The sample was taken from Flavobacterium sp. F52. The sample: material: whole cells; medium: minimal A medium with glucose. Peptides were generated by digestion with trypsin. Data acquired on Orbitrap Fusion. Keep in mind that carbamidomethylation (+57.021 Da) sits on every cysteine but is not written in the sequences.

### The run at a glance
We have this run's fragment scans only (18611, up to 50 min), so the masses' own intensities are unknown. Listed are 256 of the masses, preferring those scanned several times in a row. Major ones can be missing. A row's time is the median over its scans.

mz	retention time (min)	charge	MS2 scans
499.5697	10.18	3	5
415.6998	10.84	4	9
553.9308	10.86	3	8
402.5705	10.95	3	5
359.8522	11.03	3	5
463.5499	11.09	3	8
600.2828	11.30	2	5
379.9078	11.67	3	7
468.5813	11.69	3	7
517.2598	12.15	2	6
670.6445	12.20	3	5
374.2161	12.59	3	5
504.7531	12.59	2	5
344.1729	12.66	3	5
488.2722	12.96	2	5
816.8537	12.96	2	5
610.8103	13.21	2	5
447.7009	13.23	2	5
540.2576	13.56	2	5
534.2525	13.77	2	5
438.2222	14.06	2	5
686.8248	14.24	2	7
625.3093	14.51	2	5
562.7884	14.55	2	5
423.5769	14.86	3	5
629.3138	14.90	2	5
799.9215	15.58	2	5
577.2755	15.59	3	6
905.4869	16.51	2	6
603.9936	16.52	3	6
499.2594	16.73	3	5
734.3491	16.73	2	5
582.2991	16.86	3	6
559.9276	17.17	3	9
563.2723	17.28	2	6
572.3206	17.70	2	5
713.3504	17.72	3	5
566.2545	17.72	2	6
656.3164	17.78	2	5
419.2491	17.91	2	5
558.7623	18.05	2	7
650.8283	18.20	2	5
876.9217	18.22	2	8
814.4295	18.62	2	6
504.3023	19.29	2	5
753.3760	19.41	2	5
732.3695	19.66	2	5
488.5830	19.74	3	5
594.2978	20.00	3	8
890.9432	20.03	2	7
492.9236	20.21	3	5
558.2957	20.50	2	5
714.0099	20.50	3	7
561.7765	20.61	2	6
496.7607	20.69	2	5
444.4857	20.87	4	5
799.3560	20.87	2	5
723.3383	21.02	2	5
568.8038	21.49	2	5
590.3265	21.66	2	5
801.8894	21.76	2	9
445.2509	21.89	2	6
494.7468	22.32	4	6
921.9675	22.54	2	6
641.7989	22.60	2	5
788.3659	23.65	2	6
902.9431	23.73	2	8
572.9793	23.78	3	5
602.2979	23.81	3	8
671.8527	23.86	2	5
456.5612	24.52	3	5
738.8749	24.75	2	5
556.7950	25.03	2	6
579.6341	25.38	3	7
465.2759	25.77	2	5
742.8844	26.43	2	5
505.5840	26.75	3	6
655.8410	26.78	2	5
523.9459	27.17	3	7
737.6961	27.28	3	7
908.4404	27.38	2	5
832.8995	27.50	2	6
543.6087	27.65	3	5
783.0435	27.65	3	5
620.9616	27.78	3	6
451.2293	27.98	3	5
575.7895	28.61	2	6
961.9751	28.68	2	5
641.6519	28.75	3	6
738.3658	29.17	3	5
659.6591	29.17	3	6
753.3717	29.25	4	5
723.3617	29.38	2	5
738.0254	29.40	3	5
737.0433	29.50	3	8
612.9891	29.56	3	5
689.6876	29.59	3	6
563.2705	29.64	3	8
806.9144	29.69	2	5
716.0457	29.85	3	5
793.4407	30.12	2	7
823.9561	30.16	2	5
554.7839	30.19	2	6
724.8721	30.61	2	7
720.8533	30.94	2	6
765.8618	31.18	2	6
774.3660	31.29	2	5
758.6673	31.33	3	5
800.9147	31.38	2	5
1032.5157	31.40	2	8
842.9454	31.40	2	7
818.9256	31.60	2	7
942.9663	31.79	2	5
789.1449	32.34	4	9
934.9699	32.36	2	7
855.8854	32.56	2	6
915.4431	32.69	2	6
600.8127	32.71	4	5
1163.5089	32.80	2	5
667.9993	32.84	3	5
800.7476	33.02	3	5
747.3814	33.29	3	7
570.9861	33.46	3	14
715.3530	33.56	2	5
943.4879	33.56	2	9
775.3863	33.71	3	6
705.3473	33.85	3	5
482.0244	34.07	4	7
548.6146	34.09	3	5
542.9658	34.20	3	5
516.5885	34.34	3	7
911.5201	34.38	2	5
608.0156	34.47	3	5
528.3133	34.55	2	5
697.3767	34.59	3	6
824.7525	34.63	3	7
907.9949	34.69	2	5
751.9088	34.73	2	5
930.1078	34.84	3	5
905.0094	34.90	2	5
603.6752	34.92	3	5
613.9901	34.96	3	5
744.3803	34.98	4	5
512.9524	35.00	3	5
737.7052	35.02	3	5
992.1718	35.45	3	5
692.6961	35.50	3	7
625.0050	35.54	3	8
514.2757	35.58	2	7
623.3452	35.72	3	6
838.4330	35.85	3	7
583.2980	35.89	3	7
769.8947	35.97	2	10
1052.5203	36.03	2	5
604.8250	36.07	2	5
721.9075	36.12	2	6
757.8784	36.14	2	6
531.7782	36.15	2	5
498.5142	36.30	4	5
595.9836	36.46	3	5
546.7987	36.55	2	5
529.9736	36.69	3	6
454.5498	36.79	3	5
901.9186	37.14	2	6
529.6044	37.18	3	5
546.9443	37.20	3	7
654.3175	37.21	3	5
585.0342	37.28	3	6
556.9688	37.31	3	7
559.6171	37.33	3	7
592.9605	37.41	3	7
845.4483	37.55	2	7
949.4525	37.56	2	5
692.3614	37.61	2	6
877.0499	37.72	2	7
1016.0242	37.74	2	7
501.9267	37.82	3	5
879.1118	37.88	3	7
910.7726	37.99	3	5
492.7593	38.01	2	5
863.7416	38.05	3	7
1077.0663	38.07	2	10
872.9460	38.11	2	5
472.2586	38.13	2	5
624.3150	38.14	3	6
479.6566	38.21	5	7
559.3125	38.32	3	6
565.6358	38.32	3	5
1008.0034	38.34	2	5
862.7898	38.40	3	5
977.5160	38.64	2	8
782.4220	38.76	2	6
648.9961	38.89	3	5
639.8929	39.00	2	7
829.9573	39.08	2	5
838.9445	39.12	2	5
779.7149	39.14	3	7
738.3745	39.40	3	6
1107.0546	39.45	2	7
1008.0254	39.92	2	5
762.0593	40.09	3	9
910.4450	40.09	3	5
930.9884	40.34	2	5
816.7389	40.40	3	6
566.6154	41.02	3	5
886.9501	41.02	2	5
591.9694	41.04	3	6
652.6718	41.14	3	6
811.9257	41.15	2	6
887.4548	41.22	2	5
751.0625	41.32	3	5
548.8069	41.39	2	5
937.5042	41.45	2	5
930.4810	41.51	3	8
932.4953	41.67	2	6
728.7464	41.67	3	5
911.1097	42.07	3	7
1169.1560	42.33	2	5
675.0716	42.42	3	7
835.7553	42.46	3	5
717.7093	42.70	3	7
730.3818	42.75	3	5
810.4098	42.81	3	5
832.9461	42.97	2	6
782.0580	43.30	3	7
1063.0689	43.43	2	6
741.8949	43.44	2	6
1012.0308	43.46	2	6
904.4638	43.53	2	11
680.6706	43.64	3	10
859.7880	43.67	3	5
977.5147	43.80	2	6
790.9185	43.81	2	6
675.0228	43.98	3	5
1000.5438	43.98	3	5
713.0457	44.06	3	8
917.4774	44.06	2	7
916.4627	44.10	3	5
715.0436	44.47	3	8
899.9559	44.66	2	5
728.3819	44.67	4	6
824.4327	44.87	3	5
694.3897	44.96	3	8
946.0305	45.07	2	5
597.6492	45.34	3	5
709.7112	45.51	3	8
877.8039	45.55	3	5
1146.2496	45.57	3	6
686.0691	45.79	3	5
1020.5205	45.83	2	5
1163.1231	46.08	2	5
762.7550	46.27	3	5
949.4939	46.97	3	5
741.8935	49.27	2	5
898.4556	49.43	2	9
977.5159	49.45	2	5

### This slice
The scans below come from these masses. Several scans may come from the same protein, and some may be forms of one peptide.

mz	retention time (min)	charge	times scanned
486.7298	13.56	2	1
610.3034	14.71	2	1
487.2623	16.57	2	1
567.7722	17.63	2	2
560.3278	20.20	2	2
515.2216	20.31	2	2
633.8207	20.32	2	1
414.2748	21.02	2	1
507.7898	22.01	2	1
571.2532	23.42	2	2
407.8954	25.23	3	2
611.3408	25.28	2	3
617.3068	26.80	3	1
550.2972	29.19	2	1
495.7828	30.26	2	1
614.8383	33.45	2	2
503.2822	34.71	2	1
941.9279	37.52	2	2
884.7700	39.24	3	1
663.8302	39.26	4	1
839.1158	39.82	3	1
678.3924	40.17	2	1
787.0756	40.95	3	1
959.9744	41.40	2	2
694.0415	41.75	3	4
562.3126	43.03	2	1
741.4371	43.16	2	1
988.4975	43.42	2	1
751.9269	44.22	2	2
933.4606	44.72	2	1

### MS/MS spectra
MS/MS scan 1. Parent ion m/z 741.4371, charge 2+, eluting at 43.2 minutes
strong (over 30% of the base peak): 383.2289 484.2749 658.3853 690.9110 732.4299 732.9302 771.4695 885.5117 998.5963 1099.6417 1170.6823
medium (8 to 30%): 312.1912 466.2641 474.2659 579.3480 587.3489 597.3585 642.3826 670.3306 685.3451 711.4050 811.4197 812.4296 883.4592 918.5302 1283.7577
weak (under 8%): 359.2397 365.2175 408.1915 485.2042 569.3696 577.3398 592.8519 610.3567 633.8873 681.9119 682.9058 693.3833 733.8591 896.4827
Proposed peptide: TPIATINLALDAIR 99%
Peak identities:
* 312.1912 = b3+
* 359.2397 = y3+
* 365.2175 = b4-H2O+
* 383.2289 = b4+
* 466.2641 = b5-H2O+
* 474.2659 = y4+
* 484.2749 = b5+
* 579.3480 = b6-H2O+
* 587.3489 = y5+
* 597.3585 = b6+
* 610.3567 = int. PIATIN
* 642.3826 = y12++
* 658.3853 = y6+
* 681.9119 = y13-H2O++
* 690.9110 = y13++
* 711.4050 = b7+
* 732.4299 = p-H2O++
* 732.9302 = p-H2O++ M+1
* 771.4695 = y7+
* 885.5117 = y8+
* 998.5963 = y9+
* 1099.6417 = y10+
* 1170.6823 = y11+
* 1283.7577 = y12+

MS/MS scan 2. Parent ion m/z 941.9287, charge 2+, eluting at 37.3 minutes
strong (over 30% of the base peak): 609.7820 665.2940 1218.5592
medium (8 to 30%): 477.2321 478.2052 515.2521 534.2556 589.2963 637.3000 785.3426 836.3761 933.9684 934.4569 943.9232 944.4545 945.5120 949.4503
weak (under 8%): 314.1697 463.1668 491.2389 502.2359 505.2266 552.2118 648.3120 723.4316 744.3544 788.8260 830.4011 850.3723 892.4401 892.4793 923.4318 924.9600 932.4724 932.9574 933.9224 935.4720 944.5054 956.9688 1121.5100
Proposed peptide: ALEYGMPPTSGMGIGMDR 90%
Peak identities:
* 314.1697 = b3+
* 477.2321 = b4+
* 478.2052 = y4+
* 534.2556 = b5+
* 609.7820 = y12++
* 637.3000 = a6+
* 648.3120 = y6+
* 665.2940 = b6+
* 785.3426 = y15++
* 836.3761 = y8+
* 1121.5100 = y11+
* 1218.5592 = y12+

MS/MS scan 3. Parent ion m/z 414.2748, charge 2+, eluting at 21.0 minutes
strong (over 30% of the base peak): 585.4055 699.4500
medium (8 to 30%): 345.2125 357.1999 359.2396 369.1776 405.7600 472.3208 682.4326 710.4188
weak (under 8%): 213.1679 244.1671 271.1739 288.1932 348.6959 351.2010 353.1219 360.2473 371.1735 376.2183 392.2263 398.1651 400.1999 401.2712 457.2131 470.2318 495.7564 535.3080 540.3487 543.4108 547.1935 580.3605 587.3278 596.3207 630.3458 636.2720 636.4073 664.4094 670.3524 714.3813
Proposed peptide: KNLLALR 85% or KNILALR 15%
The I/L forms fit the peaks equally well.
Peak identities for the first candidate:
* 271.1739 = y2-NH3+
* 359.2396 = y3+
* 405.7600 = p-NH3++
* 472.3208 = y4+
* 540.3487 = b5+
* 585.4055 = y5+
* 636.4073 = b6-NH3+
* 699.4500 = y6+

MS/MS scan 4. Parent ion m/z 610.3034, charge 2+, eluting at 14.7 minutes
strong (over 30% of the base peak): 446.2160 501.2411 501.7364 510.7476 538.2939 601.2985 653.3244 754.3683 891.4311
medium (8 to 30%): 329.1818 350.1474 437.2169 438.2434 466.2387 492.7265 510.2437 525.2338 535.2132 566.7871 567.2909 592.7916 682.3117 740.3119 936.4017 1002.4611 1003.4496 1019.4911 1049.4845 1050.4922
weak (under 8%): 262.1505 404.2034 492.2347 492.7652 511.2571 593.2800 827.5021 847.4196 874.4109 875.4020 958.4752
Proposed peptide: SIQHTDYISR 99%
Peak identities:
* 262.1505 = y2+
* 329.1818 = b3+
* 437.2169 = y7-H2O++
* 438.2434 = a4+
* 446.2160 = y7++
* 466.2387 = b4+
* 501.2411 = y8-H2O++
* 501.7364 = y8-NH3++
* 510.2437 = y8++
* 538.2939 = y4+
* 566.7871 = y9++
* 567.2909 = b5+
* 601.2985 = p-H2O++
* 653.3244 = y5+
* 682.3117 = b6+
* 754.3683 = y6+
* 874.4109 = y7-NH3+
* 891.4311 = y7+
* 958.4752 = b8+
* 1002.4611 = y8-NH3+
* 1019.4911 = y8+

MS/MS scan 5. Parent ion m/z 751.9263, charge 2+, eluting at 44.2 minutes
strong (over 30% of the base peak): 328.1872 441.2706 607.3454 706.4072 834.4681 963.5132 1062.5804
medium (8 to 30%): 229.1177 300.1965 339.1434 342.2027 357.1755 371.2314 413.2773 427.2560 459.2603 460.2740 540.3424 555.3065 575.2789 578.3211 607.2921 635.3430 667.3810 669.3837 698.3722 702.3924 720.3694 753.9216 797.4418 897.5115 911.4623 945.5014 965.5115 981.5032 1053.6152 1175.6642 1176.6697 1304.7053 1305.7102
Proposed peptide: VVEIVEQVFAEIK 99%
Peak identities:
* 229.1177 = int. VE
* 300.1965 = a3+
* 328.1872 = b3+
* 342.2027 = int. VEI
* 357.1755 = int. VEQ
* 371.2314 = y3-H2O+
* 413.2773 = a4+
* 441.2706 = b4+
* 460.2740 = y4+
* 540.3424 = b5+
* 607.3454 = y5+
* 669.3837 = b6+
* 702.3924 = y12++
* 706.4072 = y6+
* 797.4418 = b7+
* 834.4681 = y7+
* 945.5014 = y8-H2O+
* 963.5132 = y8+
* 1062.5804 = y9+
* 1175.6642 = y10+
* 1304.7053 = y11+
* 1305.7102 = y11+ M+1

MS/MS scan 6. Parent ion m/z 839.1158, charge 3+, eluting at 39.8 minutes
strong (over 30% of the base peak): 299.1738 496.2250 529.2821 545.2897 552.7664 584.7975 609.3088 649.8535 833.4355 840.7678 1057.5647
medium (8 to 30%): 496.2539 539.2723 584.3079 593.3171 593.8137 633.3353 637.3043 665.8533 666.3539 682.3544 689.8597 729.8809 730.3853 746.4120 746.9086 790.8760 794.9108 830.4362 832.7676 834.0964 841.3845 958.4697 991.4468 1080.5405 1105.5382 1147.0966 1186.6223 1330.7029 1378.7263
Proposed peptide: QRFDEISDLIIQPDVISDQKR 90%
Peak identities:
* 496.2250 = b8++
* 529.2821 = y9++
* 552.7664 = b9++
* 584.3079 = y10-H2O++
* 584.7975 = y10-NH3++
* 593.3171 = y10++
* 593.8137 = y10++ M+1
* 609.3088 = b10++
* 633.3353 = y5+
* 649.8535 = y11++
* 665.8533 = b11++
* 666.3539 = b11++ M+1
* 729.8809 = b12++
* 730.3853 = b12++ M+1
* 746.4120 = y6+
* 833.4355 = p-NH3+++
* 991.4468 = b8+
* 1057.5647 = y9+
* 1330.7029 = b11+

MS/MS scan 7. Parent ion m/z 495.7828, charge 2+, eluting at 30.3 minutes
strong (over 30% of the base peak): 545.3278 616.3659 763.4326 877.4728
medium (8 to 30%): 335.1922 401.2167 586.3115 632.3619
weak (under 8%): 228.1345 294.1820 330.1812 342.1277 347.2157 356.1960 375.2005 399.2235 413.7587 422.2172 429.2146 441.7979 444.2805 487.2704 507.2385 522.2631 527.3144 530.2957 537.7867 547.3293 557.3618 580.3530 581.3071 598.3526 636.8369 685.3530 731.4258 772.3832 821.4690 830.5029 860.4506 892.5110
Proposed peptide: INFAPLTSK 99%
Peak identities:
* 228.1345 = b2+
* 335.1922 = y3+
* 375.2005 = b3+
* 399.2235 = int. PLTS
* 429.2146 = b4-NH3+
* 487.2704 = p-NH3++
* 527.3144 = y5-H2O+
* 545.3278 = y5+
* 598.3526 = y6-H2O+
* 616.3659 = y6+
* 763.4326 = y7+
* 860.4506 = y8-NH3+
* 877.4728 = y8+

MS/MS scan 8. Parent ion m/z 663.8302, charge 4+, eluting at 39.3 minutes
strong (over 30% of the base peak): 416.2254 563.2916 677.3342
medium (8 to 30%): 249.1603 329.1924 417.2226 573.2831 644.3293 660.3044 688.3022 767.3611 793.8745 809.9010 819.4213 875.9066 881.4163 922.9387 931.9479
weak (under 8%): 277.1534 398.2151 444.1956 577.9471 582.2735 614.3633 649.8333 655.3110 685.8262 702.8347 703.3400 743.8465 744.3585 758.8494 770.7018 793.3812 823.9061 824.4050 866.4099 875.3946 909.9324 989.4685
Proposed peptide: YLYDHLDKDQLEIDTINFSGPR 99%
Peak identities:
* 249.1603 = a2+
* 277.1534 = b2+
* 329.1924 = y3+
* 398.2151 = y4-H2O+
* 416.2254 = y4+
* 563.2916 = y5+
* 582.2735 = b9++
* 660.3044 = y6-NH3+
* 677.3342 = y6+
* 702.8347 = b11++
* 703.3400 = b11++ M+1
* 758.8494 = b12-NH3++
* 767.3611 = b12++
* 823.9061 = b13++
* 824.4050 = b13++ M+1
* 881.4163 = b14++
* 922.9387 = b15-H2O++
* 931.9479 = b15++
* 989.4685 = y9-NH3+

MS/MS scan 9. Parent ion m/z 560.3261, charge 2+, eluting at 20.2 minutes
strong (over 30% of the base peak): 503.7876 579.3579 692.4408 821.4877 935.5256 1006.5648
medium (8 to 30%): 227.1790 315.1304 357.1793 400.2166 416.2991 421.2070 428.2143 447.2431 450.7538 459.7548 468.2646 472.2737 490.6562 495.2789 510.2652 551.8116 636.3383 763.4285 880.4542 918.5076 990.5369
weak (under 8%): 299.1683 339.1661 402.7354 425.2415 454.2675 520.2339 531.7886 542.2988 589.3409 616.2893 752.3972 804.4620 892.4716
Proposed peptide: IANELYLKR 99%
Peak identities:
* 299.1683 = b3+
* 315.1304 = int. ANE
* 400.2166 = a4+
* 402.7354 = y6-NH3++
* 416.2991 = y3+
* 428.2143 = b4+
* 459.7548 = y7-NH3++
* 468.2646 = y7++
* 495.2789 = y8-NH3++
* 503.7876 = y8++
* 520.2339 = int. NELY
* 551.8116 = p-NH3++
* 579.3579 = y4+
* 692.4408 = y5+
* 804.4620 = y6-NH3+
* 821.4877 = y6+
* 918.5076 = y7-NH3+
* 935.5256 = y7+
* 1006.5648 = y8+

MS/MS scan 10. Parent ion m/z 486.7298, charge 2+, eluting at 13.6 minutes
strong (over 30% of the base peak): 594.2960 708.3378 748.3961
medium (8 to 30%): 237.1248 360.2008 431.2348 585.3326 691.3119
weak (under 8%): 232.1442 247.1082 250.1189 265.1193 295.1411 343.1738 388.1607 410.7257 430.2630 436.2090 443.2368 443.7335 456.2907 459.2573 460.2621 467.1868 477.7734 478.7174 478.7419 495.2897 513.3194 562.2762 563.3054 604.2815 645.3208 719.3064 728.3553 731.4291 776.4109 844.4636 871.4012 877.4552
Proposed peptide: TYNYAQGR 99%
Peak identities:
* 232.1442 = y2+
* 237.1248 = a2+
* 247.1082 = b2-H2O+
* 265.1193 = b2+
* 343.1738 = y3-NH3+
* 360.2008 = y3+
* 431.2348 = y4+
* 436.2090 = y7++
* 594.2960 = y5+
* 691.3119 = y6-NH3+
* 708.3378 = y6+
* 871.4012 = y7+

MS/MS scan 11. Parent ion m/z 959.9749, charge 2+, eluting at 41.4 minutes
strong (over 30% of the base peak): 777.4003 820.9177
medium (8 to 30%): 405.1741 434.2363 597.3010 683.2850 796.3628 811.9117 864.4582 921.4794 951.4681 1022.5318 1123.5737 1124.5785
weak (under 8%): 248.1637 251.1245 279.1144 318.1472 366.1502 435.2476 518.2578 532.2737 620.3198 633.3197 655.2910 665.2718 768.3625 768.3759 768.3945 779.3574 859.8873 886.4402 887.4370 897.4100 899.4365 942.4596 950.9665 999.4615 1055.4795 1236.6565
Proposed peptide: FMSPGYLTTGPGIYWTK 99%
Peak identities:
* 248.1637 = y2+
* 251.1245 = a2+
* 279.1144 = b2+
* 366.1502 = b3+
* 405.1741 = int. SPGY
* 434.2363 = y3+
* 532.2737 = int. PGYLT
* 597.3010 = y4+
* 633.3197 = int. PGYLTT
* 655.2910 = a6+
* 665.2718 = b6-H2O+
* 683.2850 = b6+
* 768.3759 = a7+
* 768.3945 = y14-H2O++
* 777.4003 = y14++
* 796.3628 = b7+
* 811.9117 = y15-H2O++
* 820.9177 = y15++
* 864.4582 = y7+
* 886.4402 = y16++
* 897.4100 = b8+
* 921.4794 = y8+
* 950.9665 = p-H2O++
* 951.4681 = p-NH3++
* 1022.5318 = y9+
* 1055.4795 = b10+
* 1123.5737 = y10+
* 1124.5785 = y10+ M+1
* 1236.6565 = y11+

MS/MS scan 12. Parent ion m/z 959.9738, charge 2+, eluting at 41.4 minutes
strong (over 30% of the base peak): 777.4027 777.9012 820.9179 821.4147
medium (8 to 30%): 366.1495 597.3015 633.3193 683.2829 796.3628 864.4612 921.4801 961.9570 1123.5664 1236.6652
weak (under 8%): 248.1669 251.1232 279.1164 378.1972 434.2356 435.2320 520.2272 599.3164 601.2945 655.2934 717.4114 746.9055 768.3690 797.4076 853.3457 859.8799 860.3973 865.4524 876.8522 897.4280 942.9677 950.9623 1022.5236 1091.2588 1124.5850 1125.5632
The same precursor as scan 11 and at about the same time. Recurring here: scan 11's y4+, y7+, y8+, y9+, y10+, y11+, y14++ and y15++.
Proposed peptide: FMSPGYLTTGPGIYWTK 99%
Peak identities:
* 251.1232 = a2+
* 279.1164 = b2+
* 366.1495 = b3+
* 434.2356 = y3+
* 520.2272 = b5+
* 597.3015 = y4+
* 633.3193 = int. PGYLTT
* 655.2934 = a6+
* 683.2829 = b6+
* 768.3690 = a7+
* 777.4027 = y14++
* 777.9012 = y14++ M+1
* 796.3628 = b7+
* 820.9179 = y15++
* 821.4147 = y15++ M+1
* 864.4612 = y7+
* 897.4280 = b8+
* 921.4801 = y8+
* 950.9623 = p-H2O++
* 1022.5236 = y9+
* 1123.5664 = y10+
* 1236.6652 = y11+

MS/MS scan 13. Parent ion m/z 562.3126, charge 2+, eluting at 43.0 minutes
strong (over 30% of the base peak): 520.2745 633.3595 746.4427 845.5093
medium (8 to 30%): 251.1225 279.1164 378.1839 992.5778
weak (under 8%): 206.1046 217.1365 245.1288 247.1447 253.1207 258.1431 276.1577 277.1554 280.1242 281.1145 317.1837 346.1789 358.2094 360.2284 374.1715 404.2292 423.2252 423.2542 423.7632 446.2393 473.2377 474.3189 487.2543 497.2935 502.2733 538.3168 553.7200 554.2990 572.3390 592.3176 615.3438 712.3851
Proposed peptide: MFVILPFEK 99%
Peak identities:
* 245.1288 = int. PF
* 247.1447 = int. FV
* 251.1225 = a2+
* 258.1431 = y2-H2O+
* 276.1577 = y2+
* 279.1164 = b2+
* 317.1837 = y5++
* 358.2094 = int. LPF
* 360.2284 = int. FVI
* 374.1715 = int. PFE
* 378.1839 = b3+
* 423.2252 = y3+
* 423.2542 = y7++
* 487.2543 = int. LPFE
* 520.2745 = y4+
* 615.3438 = y5-H2O+
* 633.3595 = y5+
* 746.4427 = y6+
* 845.5093 = y7+
* 992.5778 = y8+

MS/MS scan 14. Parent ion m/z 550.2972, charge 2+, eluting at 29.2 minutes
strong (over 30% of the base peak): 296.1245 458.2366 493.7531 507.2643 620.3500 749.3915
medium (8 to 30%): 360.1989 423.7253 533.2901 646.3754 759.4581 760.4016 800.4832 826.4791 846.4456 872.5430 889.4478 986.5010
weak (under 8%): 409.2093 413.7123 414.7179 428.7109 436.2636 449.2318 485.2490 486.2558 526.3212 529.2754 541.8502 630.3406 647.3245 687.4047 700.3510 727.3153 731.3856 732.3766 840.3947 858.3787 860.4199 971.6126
Proposed peptide: LPELEEEIK 99%
Peak identities:
* 493.7531 = y8++
* 647.3245 = y5+
* 760.4016 = y6+
* 840.3947 = b7+
* 889.4478 = y7+
* 986.5010 = y8+

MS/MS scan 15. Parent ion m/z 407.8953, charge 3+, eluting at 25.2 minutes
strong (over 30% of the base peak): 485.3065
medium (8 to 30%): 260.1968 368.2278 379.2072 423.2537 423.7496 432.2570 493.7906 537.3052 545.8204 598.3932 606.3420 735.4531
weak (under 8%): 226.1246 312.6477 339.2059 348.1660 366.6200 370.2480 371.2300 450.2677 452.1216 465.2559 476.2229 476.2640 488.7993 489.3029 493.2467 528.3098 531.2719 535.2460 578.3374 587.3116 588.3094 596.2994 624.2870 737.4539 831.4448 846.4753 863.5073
Proposed peptide: MNLQHIPQIK 99%
Peak identities:
* 260.1968 = y2+
* 312.6477 = b5++
* 368.2278 = y6++
* 371.2300 = y3-NH3+
* 379.2072 = int. LQH
* 432.2570 = y7++
* 476.2640 = int. QHIP
* 485.3065 = y4+
* 488.7993 = y8++
* 489.3029 = y8++ M+1
* 493.2467 = int. NLQH
* 537.3052 = y9-NH3++
* 545.8204 = y9++
* 596.2994 = a5+
* 598.3932 = y5+
* 624.2870 = b5+
* 735.4531 = y6+
* 846.4753 = y7-NH3+
* 863.5073 = y7+

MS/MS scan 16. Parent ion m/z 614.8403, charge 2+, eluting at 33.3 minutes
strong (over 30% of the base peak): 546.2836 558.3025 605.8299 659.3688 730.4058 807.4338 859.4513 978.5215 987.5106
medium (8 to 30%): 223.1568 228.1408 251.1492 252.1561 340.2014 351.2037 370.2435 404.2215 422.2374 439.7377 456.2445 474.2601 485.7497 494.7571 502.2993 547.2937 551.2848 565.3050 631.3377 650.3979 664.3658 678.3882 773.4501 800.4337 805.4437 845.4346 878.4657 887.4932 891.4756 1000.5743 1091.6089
Proposed peptide: HLSGGILEAFGK 90%
Peak identities:
* 223.1568 = a2+
* 251.1492 = b2+
* 351.2037 = y3+
* 404.2215 = b8++
* 422.2374 = y4+
* 439.7377 = b9++
* 547.2937 = b6-H2O+
* 551.2848 = y5+
* 565.3050 = b6+
* 605.8299 = p-H2O++
* 650.3979 = a7+
* 664.3658 = y6+
* 678.3882 = b7+
* 807.4338 = b8+
* 878.4657 = b9+
* 978.5215 = y10+
* 1091.6089 = y11+

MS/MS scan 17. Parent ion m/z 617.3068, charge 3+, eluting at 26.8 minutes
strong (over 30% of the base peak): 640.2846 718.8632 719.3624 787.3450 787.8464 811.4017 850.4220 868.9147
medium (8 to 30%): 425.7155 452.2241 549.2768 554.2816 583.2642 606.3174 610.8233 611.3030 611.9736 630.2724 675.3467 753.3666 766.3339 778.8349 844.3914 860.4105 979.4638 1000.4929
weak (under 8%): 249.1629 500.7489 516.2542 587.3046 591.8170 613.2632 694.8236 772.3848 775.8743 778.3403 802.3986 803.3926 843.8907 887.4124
Proposed peptide: IDGQSEIKEPIGMYGGR 99%
Peak identities:
* 425.7155 = y8++
* 452.2241 = y4+
* 500.7489 = b9++
* 549.2768 = b10++
* 554.2816 = y10++
* 583.2642 = y5+
* 610.8233 = y11++
* 611.3030 = p-H2O+++
* 630.2724 = b6+
* 640.2846 = y6+
* 675.3467 = y12++
* 718.8632 = y13++
* 719.3624 = y13++ M+1
* 753.3666 = y7+
* 802.3986 = y15-H2O++
* 811.4017 = y15++
* 850.4220 = y8+
* 860.4105 = y16-NH3++
* 868.9147 = y16++
* 979.4638 = y9+
* 1000.4929 = b9+

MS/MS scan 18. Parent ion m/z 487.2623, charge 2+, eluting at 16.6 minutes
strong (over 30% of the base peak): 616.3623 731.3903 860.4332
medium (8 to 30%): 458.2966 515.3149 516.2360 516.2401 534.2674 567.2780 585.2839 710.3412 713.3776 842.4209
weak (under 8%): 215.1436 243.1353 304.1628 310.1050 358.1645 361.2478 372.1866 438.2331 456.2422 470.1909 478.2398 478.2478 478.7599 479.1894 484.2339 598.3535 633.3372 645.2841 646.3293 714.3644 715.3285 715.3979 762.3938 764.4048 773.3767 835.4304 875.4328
Proposed peptide: IEDTGPLTK 99%
Peak identities:
* 243.1353 = b2+
* 358.1645 = b3+
* 361.2478 = y3+
* 458.2966 = y4+
* 478.7599 = p-NH3++
* 515.3149 = y5+
* 516.2360 = b5+
* 598.3535 = y6-H2O+
* 616.3623 = y6+
* 713.3776 = y7-H2O+
* 714.3644 = y7-NH3+
* 731.3903 = y7+
* 842.4209 = y8-H2O+
* 860.4332 = y8+

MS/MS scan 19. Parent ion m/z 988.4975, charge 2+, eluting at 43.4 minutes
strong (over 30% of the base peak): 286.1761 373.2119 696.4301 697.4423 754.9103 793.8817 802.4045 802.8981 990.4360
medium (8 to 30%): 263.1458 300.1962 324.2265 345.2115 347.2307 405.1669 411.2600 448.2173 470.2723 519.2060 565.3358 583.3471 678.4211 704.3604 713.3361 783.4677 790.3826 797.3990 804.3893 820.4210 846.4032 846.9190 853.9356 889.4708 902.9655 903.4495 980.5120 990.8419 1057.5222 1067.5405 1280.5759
Proposed peptide: TALSPIISGTMNWGVWDK 90%
Peak identities:
* 286.1761 = b3+
* 324.2265 = int. PII
* 345.2115 = a4+
* 373.2119 = b4+
* 411.2600 = int. LSPI
* 448.2173 = y3+
* 565.3358 = b6-H2O+
* 583.3471 = b6+
* 678.4211 = b7-H2O+
* 696.4301 = b7+
* 783.4677 = b8+
* 790.3826 = y6+
* 793.8817 = y14-NH3++
* 802.4045 = y14++
* 1280.5759 = y11+

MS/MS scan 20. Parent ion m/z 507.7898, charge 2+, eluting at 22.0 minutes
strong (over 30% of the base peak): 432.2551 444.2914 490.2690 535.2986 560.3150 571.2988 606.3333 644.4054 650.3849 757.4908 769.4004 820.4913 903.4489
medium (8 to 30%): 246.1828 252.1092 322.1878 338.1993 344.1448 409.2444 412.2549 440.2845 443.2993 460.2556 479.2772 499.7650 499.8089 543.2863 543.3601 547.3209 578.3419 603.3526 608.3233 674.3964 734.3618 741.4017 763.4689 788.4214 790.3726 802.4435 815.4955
Proposed peptide: GHGLGLAYVK 99%
Peak identities:
* 246.1828 = y2+
* 252.1092 = b3+
* 409.2444 = y3+
* 479.2772 = y9++
* 535.2986 = b6+
* 578.3419 = a7+
* 606.3333 = b7+
* 650.3849 = y6+
* 741.4017 = a8+
* 763.4689 = y7+
* 769.4004 = b8+
* 820.4913 = y8+

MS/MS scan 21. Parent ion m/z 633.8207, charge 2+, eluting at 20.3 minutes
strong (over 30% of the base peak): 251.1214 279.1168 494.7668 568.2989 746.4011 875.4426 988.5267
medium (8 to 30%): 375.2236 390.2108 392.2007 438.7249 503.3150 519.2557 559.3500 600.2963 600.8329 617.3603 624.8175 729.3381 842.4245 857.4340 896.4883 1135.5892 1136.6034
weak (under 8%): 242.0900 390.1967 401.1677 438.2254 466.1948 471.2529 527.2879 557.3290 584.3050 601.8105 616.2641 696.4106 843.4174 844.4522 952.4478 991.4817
Proposed peptide: MFLEENKVEK 99%
Peak identities:
* 251.1214 = a2+
* 279.1168 = b2+
* 375.2236 = y3+
* 392.2007 = b3+
* 438.2254 = y7++
* 471.2529 = int. ENKV
* 494.7668 = y8++
* 503.3150 = y4+
* 568.2989 = y9++
* 617.3603 = y5+
* 624.8175 = p-H2O++
* 746.4011 = y6+
* 857.4340 = y7-H2O+
* 875.4426 = y7+
* 988.5267 = y8+
* 991.4817 = b8+
* 1135.5892 = y9+

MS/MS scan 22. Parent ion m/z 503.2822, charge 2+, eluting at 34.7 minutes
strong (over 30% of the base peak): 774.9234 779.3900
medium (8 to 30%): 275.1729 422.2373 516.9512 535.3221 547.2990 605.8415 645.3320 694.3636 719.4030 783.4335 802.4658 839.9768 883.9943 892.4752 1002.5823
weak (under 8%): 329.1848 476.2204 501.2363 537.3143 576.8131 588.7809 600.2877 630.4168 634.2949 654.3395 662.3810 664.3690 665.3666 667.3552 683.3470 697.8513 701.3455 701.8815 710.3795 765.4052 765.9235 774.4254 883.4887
Proposed peptide: LIDEIFGAK 99%
Peak identities:
* 275.1729 = y3+
* 422.2373 = y4+
* 535.3221 = y5+
* 664.3690 = y6+
* 779.3900 = y7+
* 892.4752 = y8+

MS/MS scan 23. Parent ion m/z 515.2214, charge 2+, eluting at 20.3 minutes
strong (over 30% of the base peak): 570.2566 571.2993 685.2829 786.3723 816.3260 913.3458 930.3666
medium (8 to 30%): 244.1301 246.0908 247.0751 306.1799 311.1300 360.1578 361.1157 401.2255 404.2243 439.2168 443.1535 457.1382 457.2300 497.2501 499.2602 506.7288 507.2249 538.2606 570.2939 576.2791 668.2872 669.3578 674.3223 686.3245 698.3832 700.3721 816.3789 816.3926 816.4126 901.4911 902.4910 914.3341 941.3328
Proposed peptide: VNMDMYEK 99%
Peak identities:
* 246.0908 = int. NM
* 247.0751 = int. MD
* 361.1157 = int. NMD
* 439.2168 = y3+
* 443.1535 = b4-NH3+
* 570.2566 = y4+
* 685.2829 = y5+
* 816.3260 = y6+
* 913.3458 = y7-NH3+
* 930.3666 = y7+

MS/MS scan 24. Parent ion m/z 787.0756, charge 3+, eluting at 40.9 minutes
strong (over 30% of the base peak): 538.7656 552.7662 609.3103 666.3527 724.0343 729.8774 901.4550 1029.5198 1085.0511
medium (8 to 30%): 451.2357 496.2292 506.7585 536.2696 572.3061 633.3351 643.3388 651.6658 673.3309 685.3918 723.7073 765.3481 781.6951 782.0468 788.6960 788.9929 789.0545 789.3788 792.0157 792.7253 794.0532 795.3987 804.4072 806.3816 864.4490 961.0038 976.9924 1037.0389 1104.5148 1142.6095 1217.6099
Against scan 6, the neutral mass is about 156.12 Da lighter. Recurring here: that scan's b8++, b9++, b10++ and b12++. Moved by the same mass: that scan's y9+ to 901.4550 (y8+ here).
Proposed peptide: QRFDEISDLIIQPDVISDQK 90%
Peak identities:
* 451.2357 = y8++
* 496.2292 = b8++
* 506.7585 = y9-NH3++
* 552.7662 = b9++
* 572.3061 = y5-H2O+
* 609.3103 = b10++
* 729.8774 = b12++
* 789.3788 = b6+
* 804.4072 = y7+
* 901.4550 = y8+
* 976.9924 = b17-NH3++
* 1029.5198 = y9+
* 1104.5148 = b9+
* 1142.6095 = y10+
* 1217.6099 = b10+

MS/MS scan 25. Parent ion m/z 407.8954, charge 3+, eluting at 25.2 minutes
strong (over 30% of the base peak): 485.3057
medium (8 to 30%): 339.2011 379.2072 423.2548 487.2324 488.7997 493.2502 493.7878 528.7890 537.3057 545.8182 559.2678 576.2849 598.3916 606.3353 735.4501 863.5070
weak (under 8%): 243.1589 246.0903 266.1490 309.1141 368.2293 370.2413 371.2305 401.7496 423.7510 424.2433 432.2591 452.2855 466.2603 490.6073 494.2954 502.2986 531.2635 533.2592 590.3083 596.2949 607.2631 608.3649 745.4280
The same precursor as scan 15 and at about the same time. Recurring here: scan 15's y4+, y5+, y6+, y6++, y7+, y7++, y8++ and y9++.
Proposed peptide: MNLQHIPQIK 99%
Peak identities:
* 243.1589 = y4++
* 246.0903 = b2+
* 339.2011 = int. IPQ
* 368.2293 = y6++
* 370.2413 = y3-H2O+
* 371.2305 = y3-NH3+
* 379.2072 = int. LQH
* 432.2591 = y7++
* 452.2855 = int. IPQI
* 485.3057 = y4+
* 487.2324 = b4+
* 488.7997 = y8++
* 493.2502 = int. NLQH
* 537.3057 = y9-NH3++
* 545.8182 = y9++
* 598.3916 = y5+
* 607.2631 = b5-NH3+
* 735.4501 = y6+
* 863.5070 = y7+

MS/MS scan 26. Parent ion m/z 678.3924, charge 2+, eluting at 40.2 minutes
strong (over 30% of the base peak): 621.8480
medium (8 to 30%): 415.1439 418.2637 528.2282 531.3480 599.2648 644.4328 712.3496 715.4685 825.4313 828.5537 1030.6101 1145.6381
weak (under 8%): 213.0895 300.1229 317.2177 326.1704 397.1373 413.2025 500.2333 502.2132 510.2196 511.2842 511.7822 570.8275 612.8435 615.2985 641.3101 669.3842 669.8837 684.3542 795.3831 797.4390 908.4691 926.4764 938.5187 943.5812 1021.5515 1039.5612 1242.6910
Proposed peptide: IPDSGKNAVITIK 90%
Peak identities:
* 326.1704 = b3+
* 413.2025 = b4+
* 612.8435 = y12-H2O++
* 621.8480 = y12++
* 644.4328 = y6+
* 669.3842 = p-H2O++
* 669.8837 = p-NH3++
* 684.3542 = a7+
* 712.3496 = b7+
* 943.5812 = y9+
* 1030.6101 = y10+
* 1145.6381 = y11+
* 1242.6910 = y12+

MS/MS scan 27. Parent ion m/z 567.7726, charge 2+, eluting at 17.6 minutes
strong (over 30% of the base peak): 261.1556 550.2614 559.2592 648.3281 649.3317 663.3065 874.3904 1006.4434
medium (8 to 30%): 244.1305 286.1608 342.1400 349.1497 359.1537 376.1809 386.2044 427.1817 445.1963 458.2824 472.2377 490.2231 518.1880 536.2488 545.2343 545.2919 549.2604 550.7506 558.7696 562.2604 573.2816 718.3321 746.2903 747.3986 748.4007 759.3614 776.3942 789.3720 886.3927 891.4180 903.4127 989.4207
Proposed peptide: KDDLTWDNK 99%
Peak identities:
* 244.1305 = b2+
* 261.1556 = y2+
* 359.1537 = b3+
* 376.1809 = y3+
* 472.2377 = b4+
* 545.2343 = y4-NH3+
* 545.2919 = a5+
* 558.7696 = p-H2O++
* 559.2592 = p-NH3++
* 562.2604 = y4+
* 573.2816 = b5+
* 663.3065 = y5+
* 759.3614 = b6+
* 776.3942 = y6+
* 874.3904 = b7+
* 891.4180 = y7+
* 989.4207 = y8-NH3+
* 1006.4434 = y8+

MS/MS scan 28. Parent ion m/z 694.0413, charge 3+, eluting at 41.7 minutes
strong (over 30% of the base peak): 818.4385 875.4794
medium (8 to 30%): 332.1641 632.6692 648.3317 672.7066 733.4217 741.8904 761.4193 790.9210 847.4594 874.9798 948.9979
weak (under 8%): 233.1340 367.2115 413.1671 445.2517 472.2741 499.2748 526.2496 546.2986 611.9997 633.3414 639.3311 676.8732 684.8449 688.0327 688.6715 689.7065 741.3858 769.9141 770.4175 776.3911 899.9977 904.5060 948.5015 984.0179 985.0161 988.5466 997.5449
Proposed peptide: LAM[+15.9949]LPGEEIIHVLPQEFK 99%
Peak identities:
* 332.1641 = b3+
* 413.1671 = int. PGEE
* 445.2517 = b4+
* 499.2748 = y8++
* 526.2496 = int. PGEEI
* 632.6692 = y16+++
* 639.3311 = int. PGEEII
* 648.3317 = y5+
* 672.7066 = p-CH4SO+++
* 676.8732 = y11++
* 688.0327 = p-H2O+++
* 761.4193 = y6+
* 769.9141 = y13++
* 770.4175 = y13++ M+1
* 818.4385 = y14++
* 874.9798 = y15++
* 875.4794 = y15++ M+1
* 948.5015 = y16++
* 984.0179 = y17++
* 997.5449 = y8+

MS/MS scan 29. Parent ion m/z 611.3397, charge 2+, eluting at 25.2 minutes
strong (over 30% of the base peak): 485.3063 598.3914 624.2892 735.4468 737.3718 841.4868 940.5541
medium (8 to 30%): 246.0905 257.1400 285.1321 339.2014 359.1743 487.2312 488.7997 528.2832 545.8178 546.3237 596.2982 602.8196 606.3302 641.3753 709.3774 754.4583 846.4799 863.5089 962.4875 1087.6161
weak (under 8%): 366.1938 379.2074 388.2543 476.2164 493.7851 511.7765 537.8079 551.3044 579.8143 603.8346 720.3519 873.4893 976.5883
The same neutral mass as scan 25, at another charge and at about the same time. Shared peaks include that scan's b2+, b4+, y4+, y5+, y6+, y7+, y8++ and y9++.
Proposed peptide: MNLQHIPQIK 99%
Peak identities:
* 246.0905 = b2+
* 339.2014 = int. IPQ
* 359.1743 = b3+
* 379.2074 = int. LQH
* 388.2543 = y3+
* 485.3063 = y4+
* 487.2312 = b4+
* 488.7997 = y8++
* 545.8178 = y9++
* 546.3237 = y9++ M+1
* 596.2982 = a5+
* 598.3914 = y5+
* 602.8196 = p-NH3++
* 624.2892 = b5+
* 709.3774 = a6+
* 720.3519 = b6-NH3+
* 735.4468 = y6+
* 737.3718 = b6+
* 846.4799 = y7-NH3+
* 863.5089 = y7+
* 962.4875 = b8+
* 976.5883 = y8+

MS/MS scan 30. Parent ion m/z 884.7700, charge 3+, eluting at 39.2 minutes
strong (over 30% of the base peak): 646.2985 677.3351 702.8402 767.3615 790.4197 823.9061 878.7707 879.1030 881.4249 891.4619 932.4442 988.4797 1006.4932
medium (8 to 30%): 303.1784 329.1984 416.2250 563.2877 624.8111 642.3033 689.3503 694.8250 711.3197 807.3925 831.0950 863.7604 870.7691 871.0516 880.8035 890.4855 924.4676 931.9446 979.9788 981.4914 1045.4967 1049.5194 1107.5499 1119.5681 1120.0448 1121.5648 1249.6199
Same neutral mass as scan 8, in a different charge state and at about the same time. The peaks in common include scan 8's b12++, b13++, b14++, b15++, y3+, y4+, y5+ and y6+.
Proposed peptide: YLYDHLDKDQLEIDTINFSGPR 99%
Peak identities:
* 329.1984 = y3+
* 416.2250 = y4+
* 563.2877 = y5+
* 624.8111 = y11++
* 646.2985 = b10++
* 677.3351 = y6+
* 702.8402 = b11++
* 767.3615 = b12++
* 790.4197 = y7+
* 823.9061 = b13++
* 878.7707 = p-H2O+++
* 879.1030 = p-NH3+++
* 881.4249 = b14++
* 891.4619 = y8+
* 924.4676 = y16++
* 931.9446 = b15++
* 979.9788 = b16-NH3++
* 988.4797 = b16++
* 1006.4932 = y9+
* 1045.4967 = b17++
* 1049.5194 = y18++
* 1119.5681 = y10+

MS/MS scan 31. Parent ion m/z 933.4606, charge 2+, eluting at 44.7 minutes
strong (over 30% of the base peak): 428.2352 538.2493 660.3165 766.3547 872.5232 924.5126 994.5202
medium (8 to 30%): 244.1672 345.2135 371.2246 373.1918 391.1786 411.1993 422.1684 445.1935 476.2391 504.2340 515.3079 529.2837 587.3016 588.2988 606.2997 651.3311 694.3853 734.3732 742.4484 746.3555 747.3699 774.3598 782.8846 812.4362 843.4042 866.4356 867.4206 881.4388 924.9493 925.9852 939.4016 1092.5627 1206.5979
Proposed peptide: MGLAMGVNNLVDIFDEK 99%
Peak identities:
* 373.1918 = b4+
* 391.1786 = y3+
* 504.2340 = b5+
* 538.2493 = y4+
* 651.3311 = y5+
* 660.3165 = b7+
* 747.3699 = y13++
* 766.3547 = y6+
* 774.3598 = b8+
* 782.8846 = y14++
* 924.9493 = p-NH3++
* 1092.5627 = y9+
* 1206.5979 = y10+

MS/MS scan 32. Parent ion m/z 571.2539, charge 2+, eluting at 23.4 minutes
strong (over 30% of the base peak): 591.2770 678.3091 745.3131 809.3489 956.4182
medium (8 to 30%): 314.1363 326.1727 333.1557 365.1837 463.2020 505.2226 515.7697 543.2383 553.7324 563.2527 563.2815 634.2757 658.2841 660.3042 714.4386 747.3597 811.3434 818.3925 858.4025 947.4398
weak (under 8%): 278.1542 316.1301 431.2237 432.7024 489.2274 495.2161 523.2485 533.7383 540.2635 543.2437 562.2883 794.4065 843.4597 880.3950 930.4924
Proposed peptide: GQFMSPESMK 99%
Peak identities:
* 278.1542 = y2+
* 316.1301 = b3-NH3+
* 333.1557 = b3+
* 365.1837 = y3+
* 463.2020 = int. FMSP
* 533.7383 = y9-H2O++
* 591.2770 = y5+
* 660.3042 = y6-H2O+
* 678.3091 = y6+
* 809.3489 = y7+
* 956.4182 = y8+

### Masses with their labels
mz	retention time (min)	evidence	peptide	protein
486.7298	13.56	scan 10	TYNYAQGR	prfA
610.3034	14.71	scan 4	SIQHTDYISR	ftsA
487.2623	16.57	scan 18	IEDTGPLTK	-
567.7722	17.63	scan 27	KDDLTWDNK	DUF3078 domain containing protein (A0A444W2J4)
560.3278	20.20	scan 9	IANELYLKR	lysS
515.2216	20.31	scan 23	VNMDMYEK	TonB-dependent receptor (A0AAC9D0G1)
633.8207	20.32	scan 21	MFLEENKVEK	TonB-dependent receptor (A0AAC9D0G1)
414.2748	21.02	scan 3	KNLLALR	TonB-dependent receptor (A0AAC9D0G1)
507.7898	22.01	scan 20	GHGLGLAYVK	yycG
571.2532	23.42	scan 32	GQFMSPESMK	kdsA
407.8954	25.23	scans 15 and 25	MNLQHIPQIK	kdsA
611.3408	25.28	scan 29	MNLQHIPQIK	kdsA
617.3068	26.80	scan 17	IDGQSEIKEPIGMYGGR	ftsA
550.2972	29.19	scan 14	LPELEEEIK	prfA
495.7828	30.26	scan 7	INFAPLTSK	DUF3078 domain containing protein (A0A444W2J4)
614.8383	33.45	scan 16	HLSGGILEAFGK	TonB-dependent receptor (A0AAC9D0G1)
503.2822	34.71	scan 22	LIDEIFGAK	lysS
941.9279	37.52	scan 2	ALEYGMPPTSGMGIGMDR	lysS
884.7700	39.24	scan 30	YLYDHLDKDQLEIDTINFSGPR	TonB-dependent receptor (A0AAC9D0G1)
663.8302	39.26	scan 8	YLYDHLDKDQLEIDTINFSGPR	TonB-dependent receptor (A0AAC9D0G1)
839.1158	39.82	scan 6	QRFDEISDLIIQPDVISDQKR	prfA
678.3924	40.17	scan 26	IPDSGKNAVITIK	-
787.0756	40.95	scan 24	QRFDEISDLIIQPDVISDQK	prfA
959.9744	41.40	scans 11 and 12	FMSPGYLTTGPGIYWTK	a variant or close relative of DUF3078 domain containing protein (A0A444W2J4)
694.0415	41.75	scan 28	LAM[+15.9949]LPGEEIIHVLPQEFK	ftsA
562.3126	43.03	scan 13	MFVILPFEK	-
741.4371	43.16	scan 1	TPIATINLALDAIR	yycG
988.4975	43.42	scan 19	TALSPIISGTMNWGVWDK	-
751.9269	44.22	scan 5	VVEIVEQVFAEIK	ftsA
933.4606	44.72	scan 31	MGLAMGVNNLVDIFDEK	TonB-dependent receptor (A0AAC9D0G1)

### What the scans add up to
- Scans 1 and 20: 2 peptides of histidine kinase (yycG, A0AAC9D6A3, Flavobacterium anhuiense). These scans cover residues 316-329 and 489-498 of its 528 residues.
- Scans 2, 9 and 22: 3 peptides of Lysine--tRNA ligase (lysS, A0A444W0X9, Flavobacterium anhuiense). These scans cover residues 232-240, 363-371 and 457-474 of its 567 residues.
- Scans 3, 8, 16, 21, 23, 30 and 31: 6 peptides of TonB-dependent receptor (BB050_00206, A0AAC9D0G1, Flavobacterium anhuiense). These scans cover residues 193-214, 254-260, 269-276, 280-289, 351-367 and 371-382 of its 486 residues.
- Scans 4, 5, 17 and 28: 4 peptides of Cell division protein FtsA (ftsA, A0A444W1T8, Flavobacterium anhuiense). These scans cover residues 87-96, 118-152 and 300-312 of its 468 residues.
- Scans 6, 10, 14 and 24: 4 peptides of Peptide chain release factor 1 (prfA, A0A444VYB4, Flavobacterium anhuiense). These scans cover residues 10-30, 88-96 and 307-314 of its 358 residues.
- Scans 7, 11, 12 and 27: 3 peptides of DUF3078 domain containing protein (NU08_0769, A0A444W2J4, Flavobacterium anhuiense) or of its close relatives.
- Scans 15, 25, 29 and 32: 2 peptides of 3-deoxy-8-phosphooctulonate synthase (kdsA, A0AAC9GKH1, Flavobacterium anhuiense). These scans cover residues 7-16 and 144-153 of its 278 residues.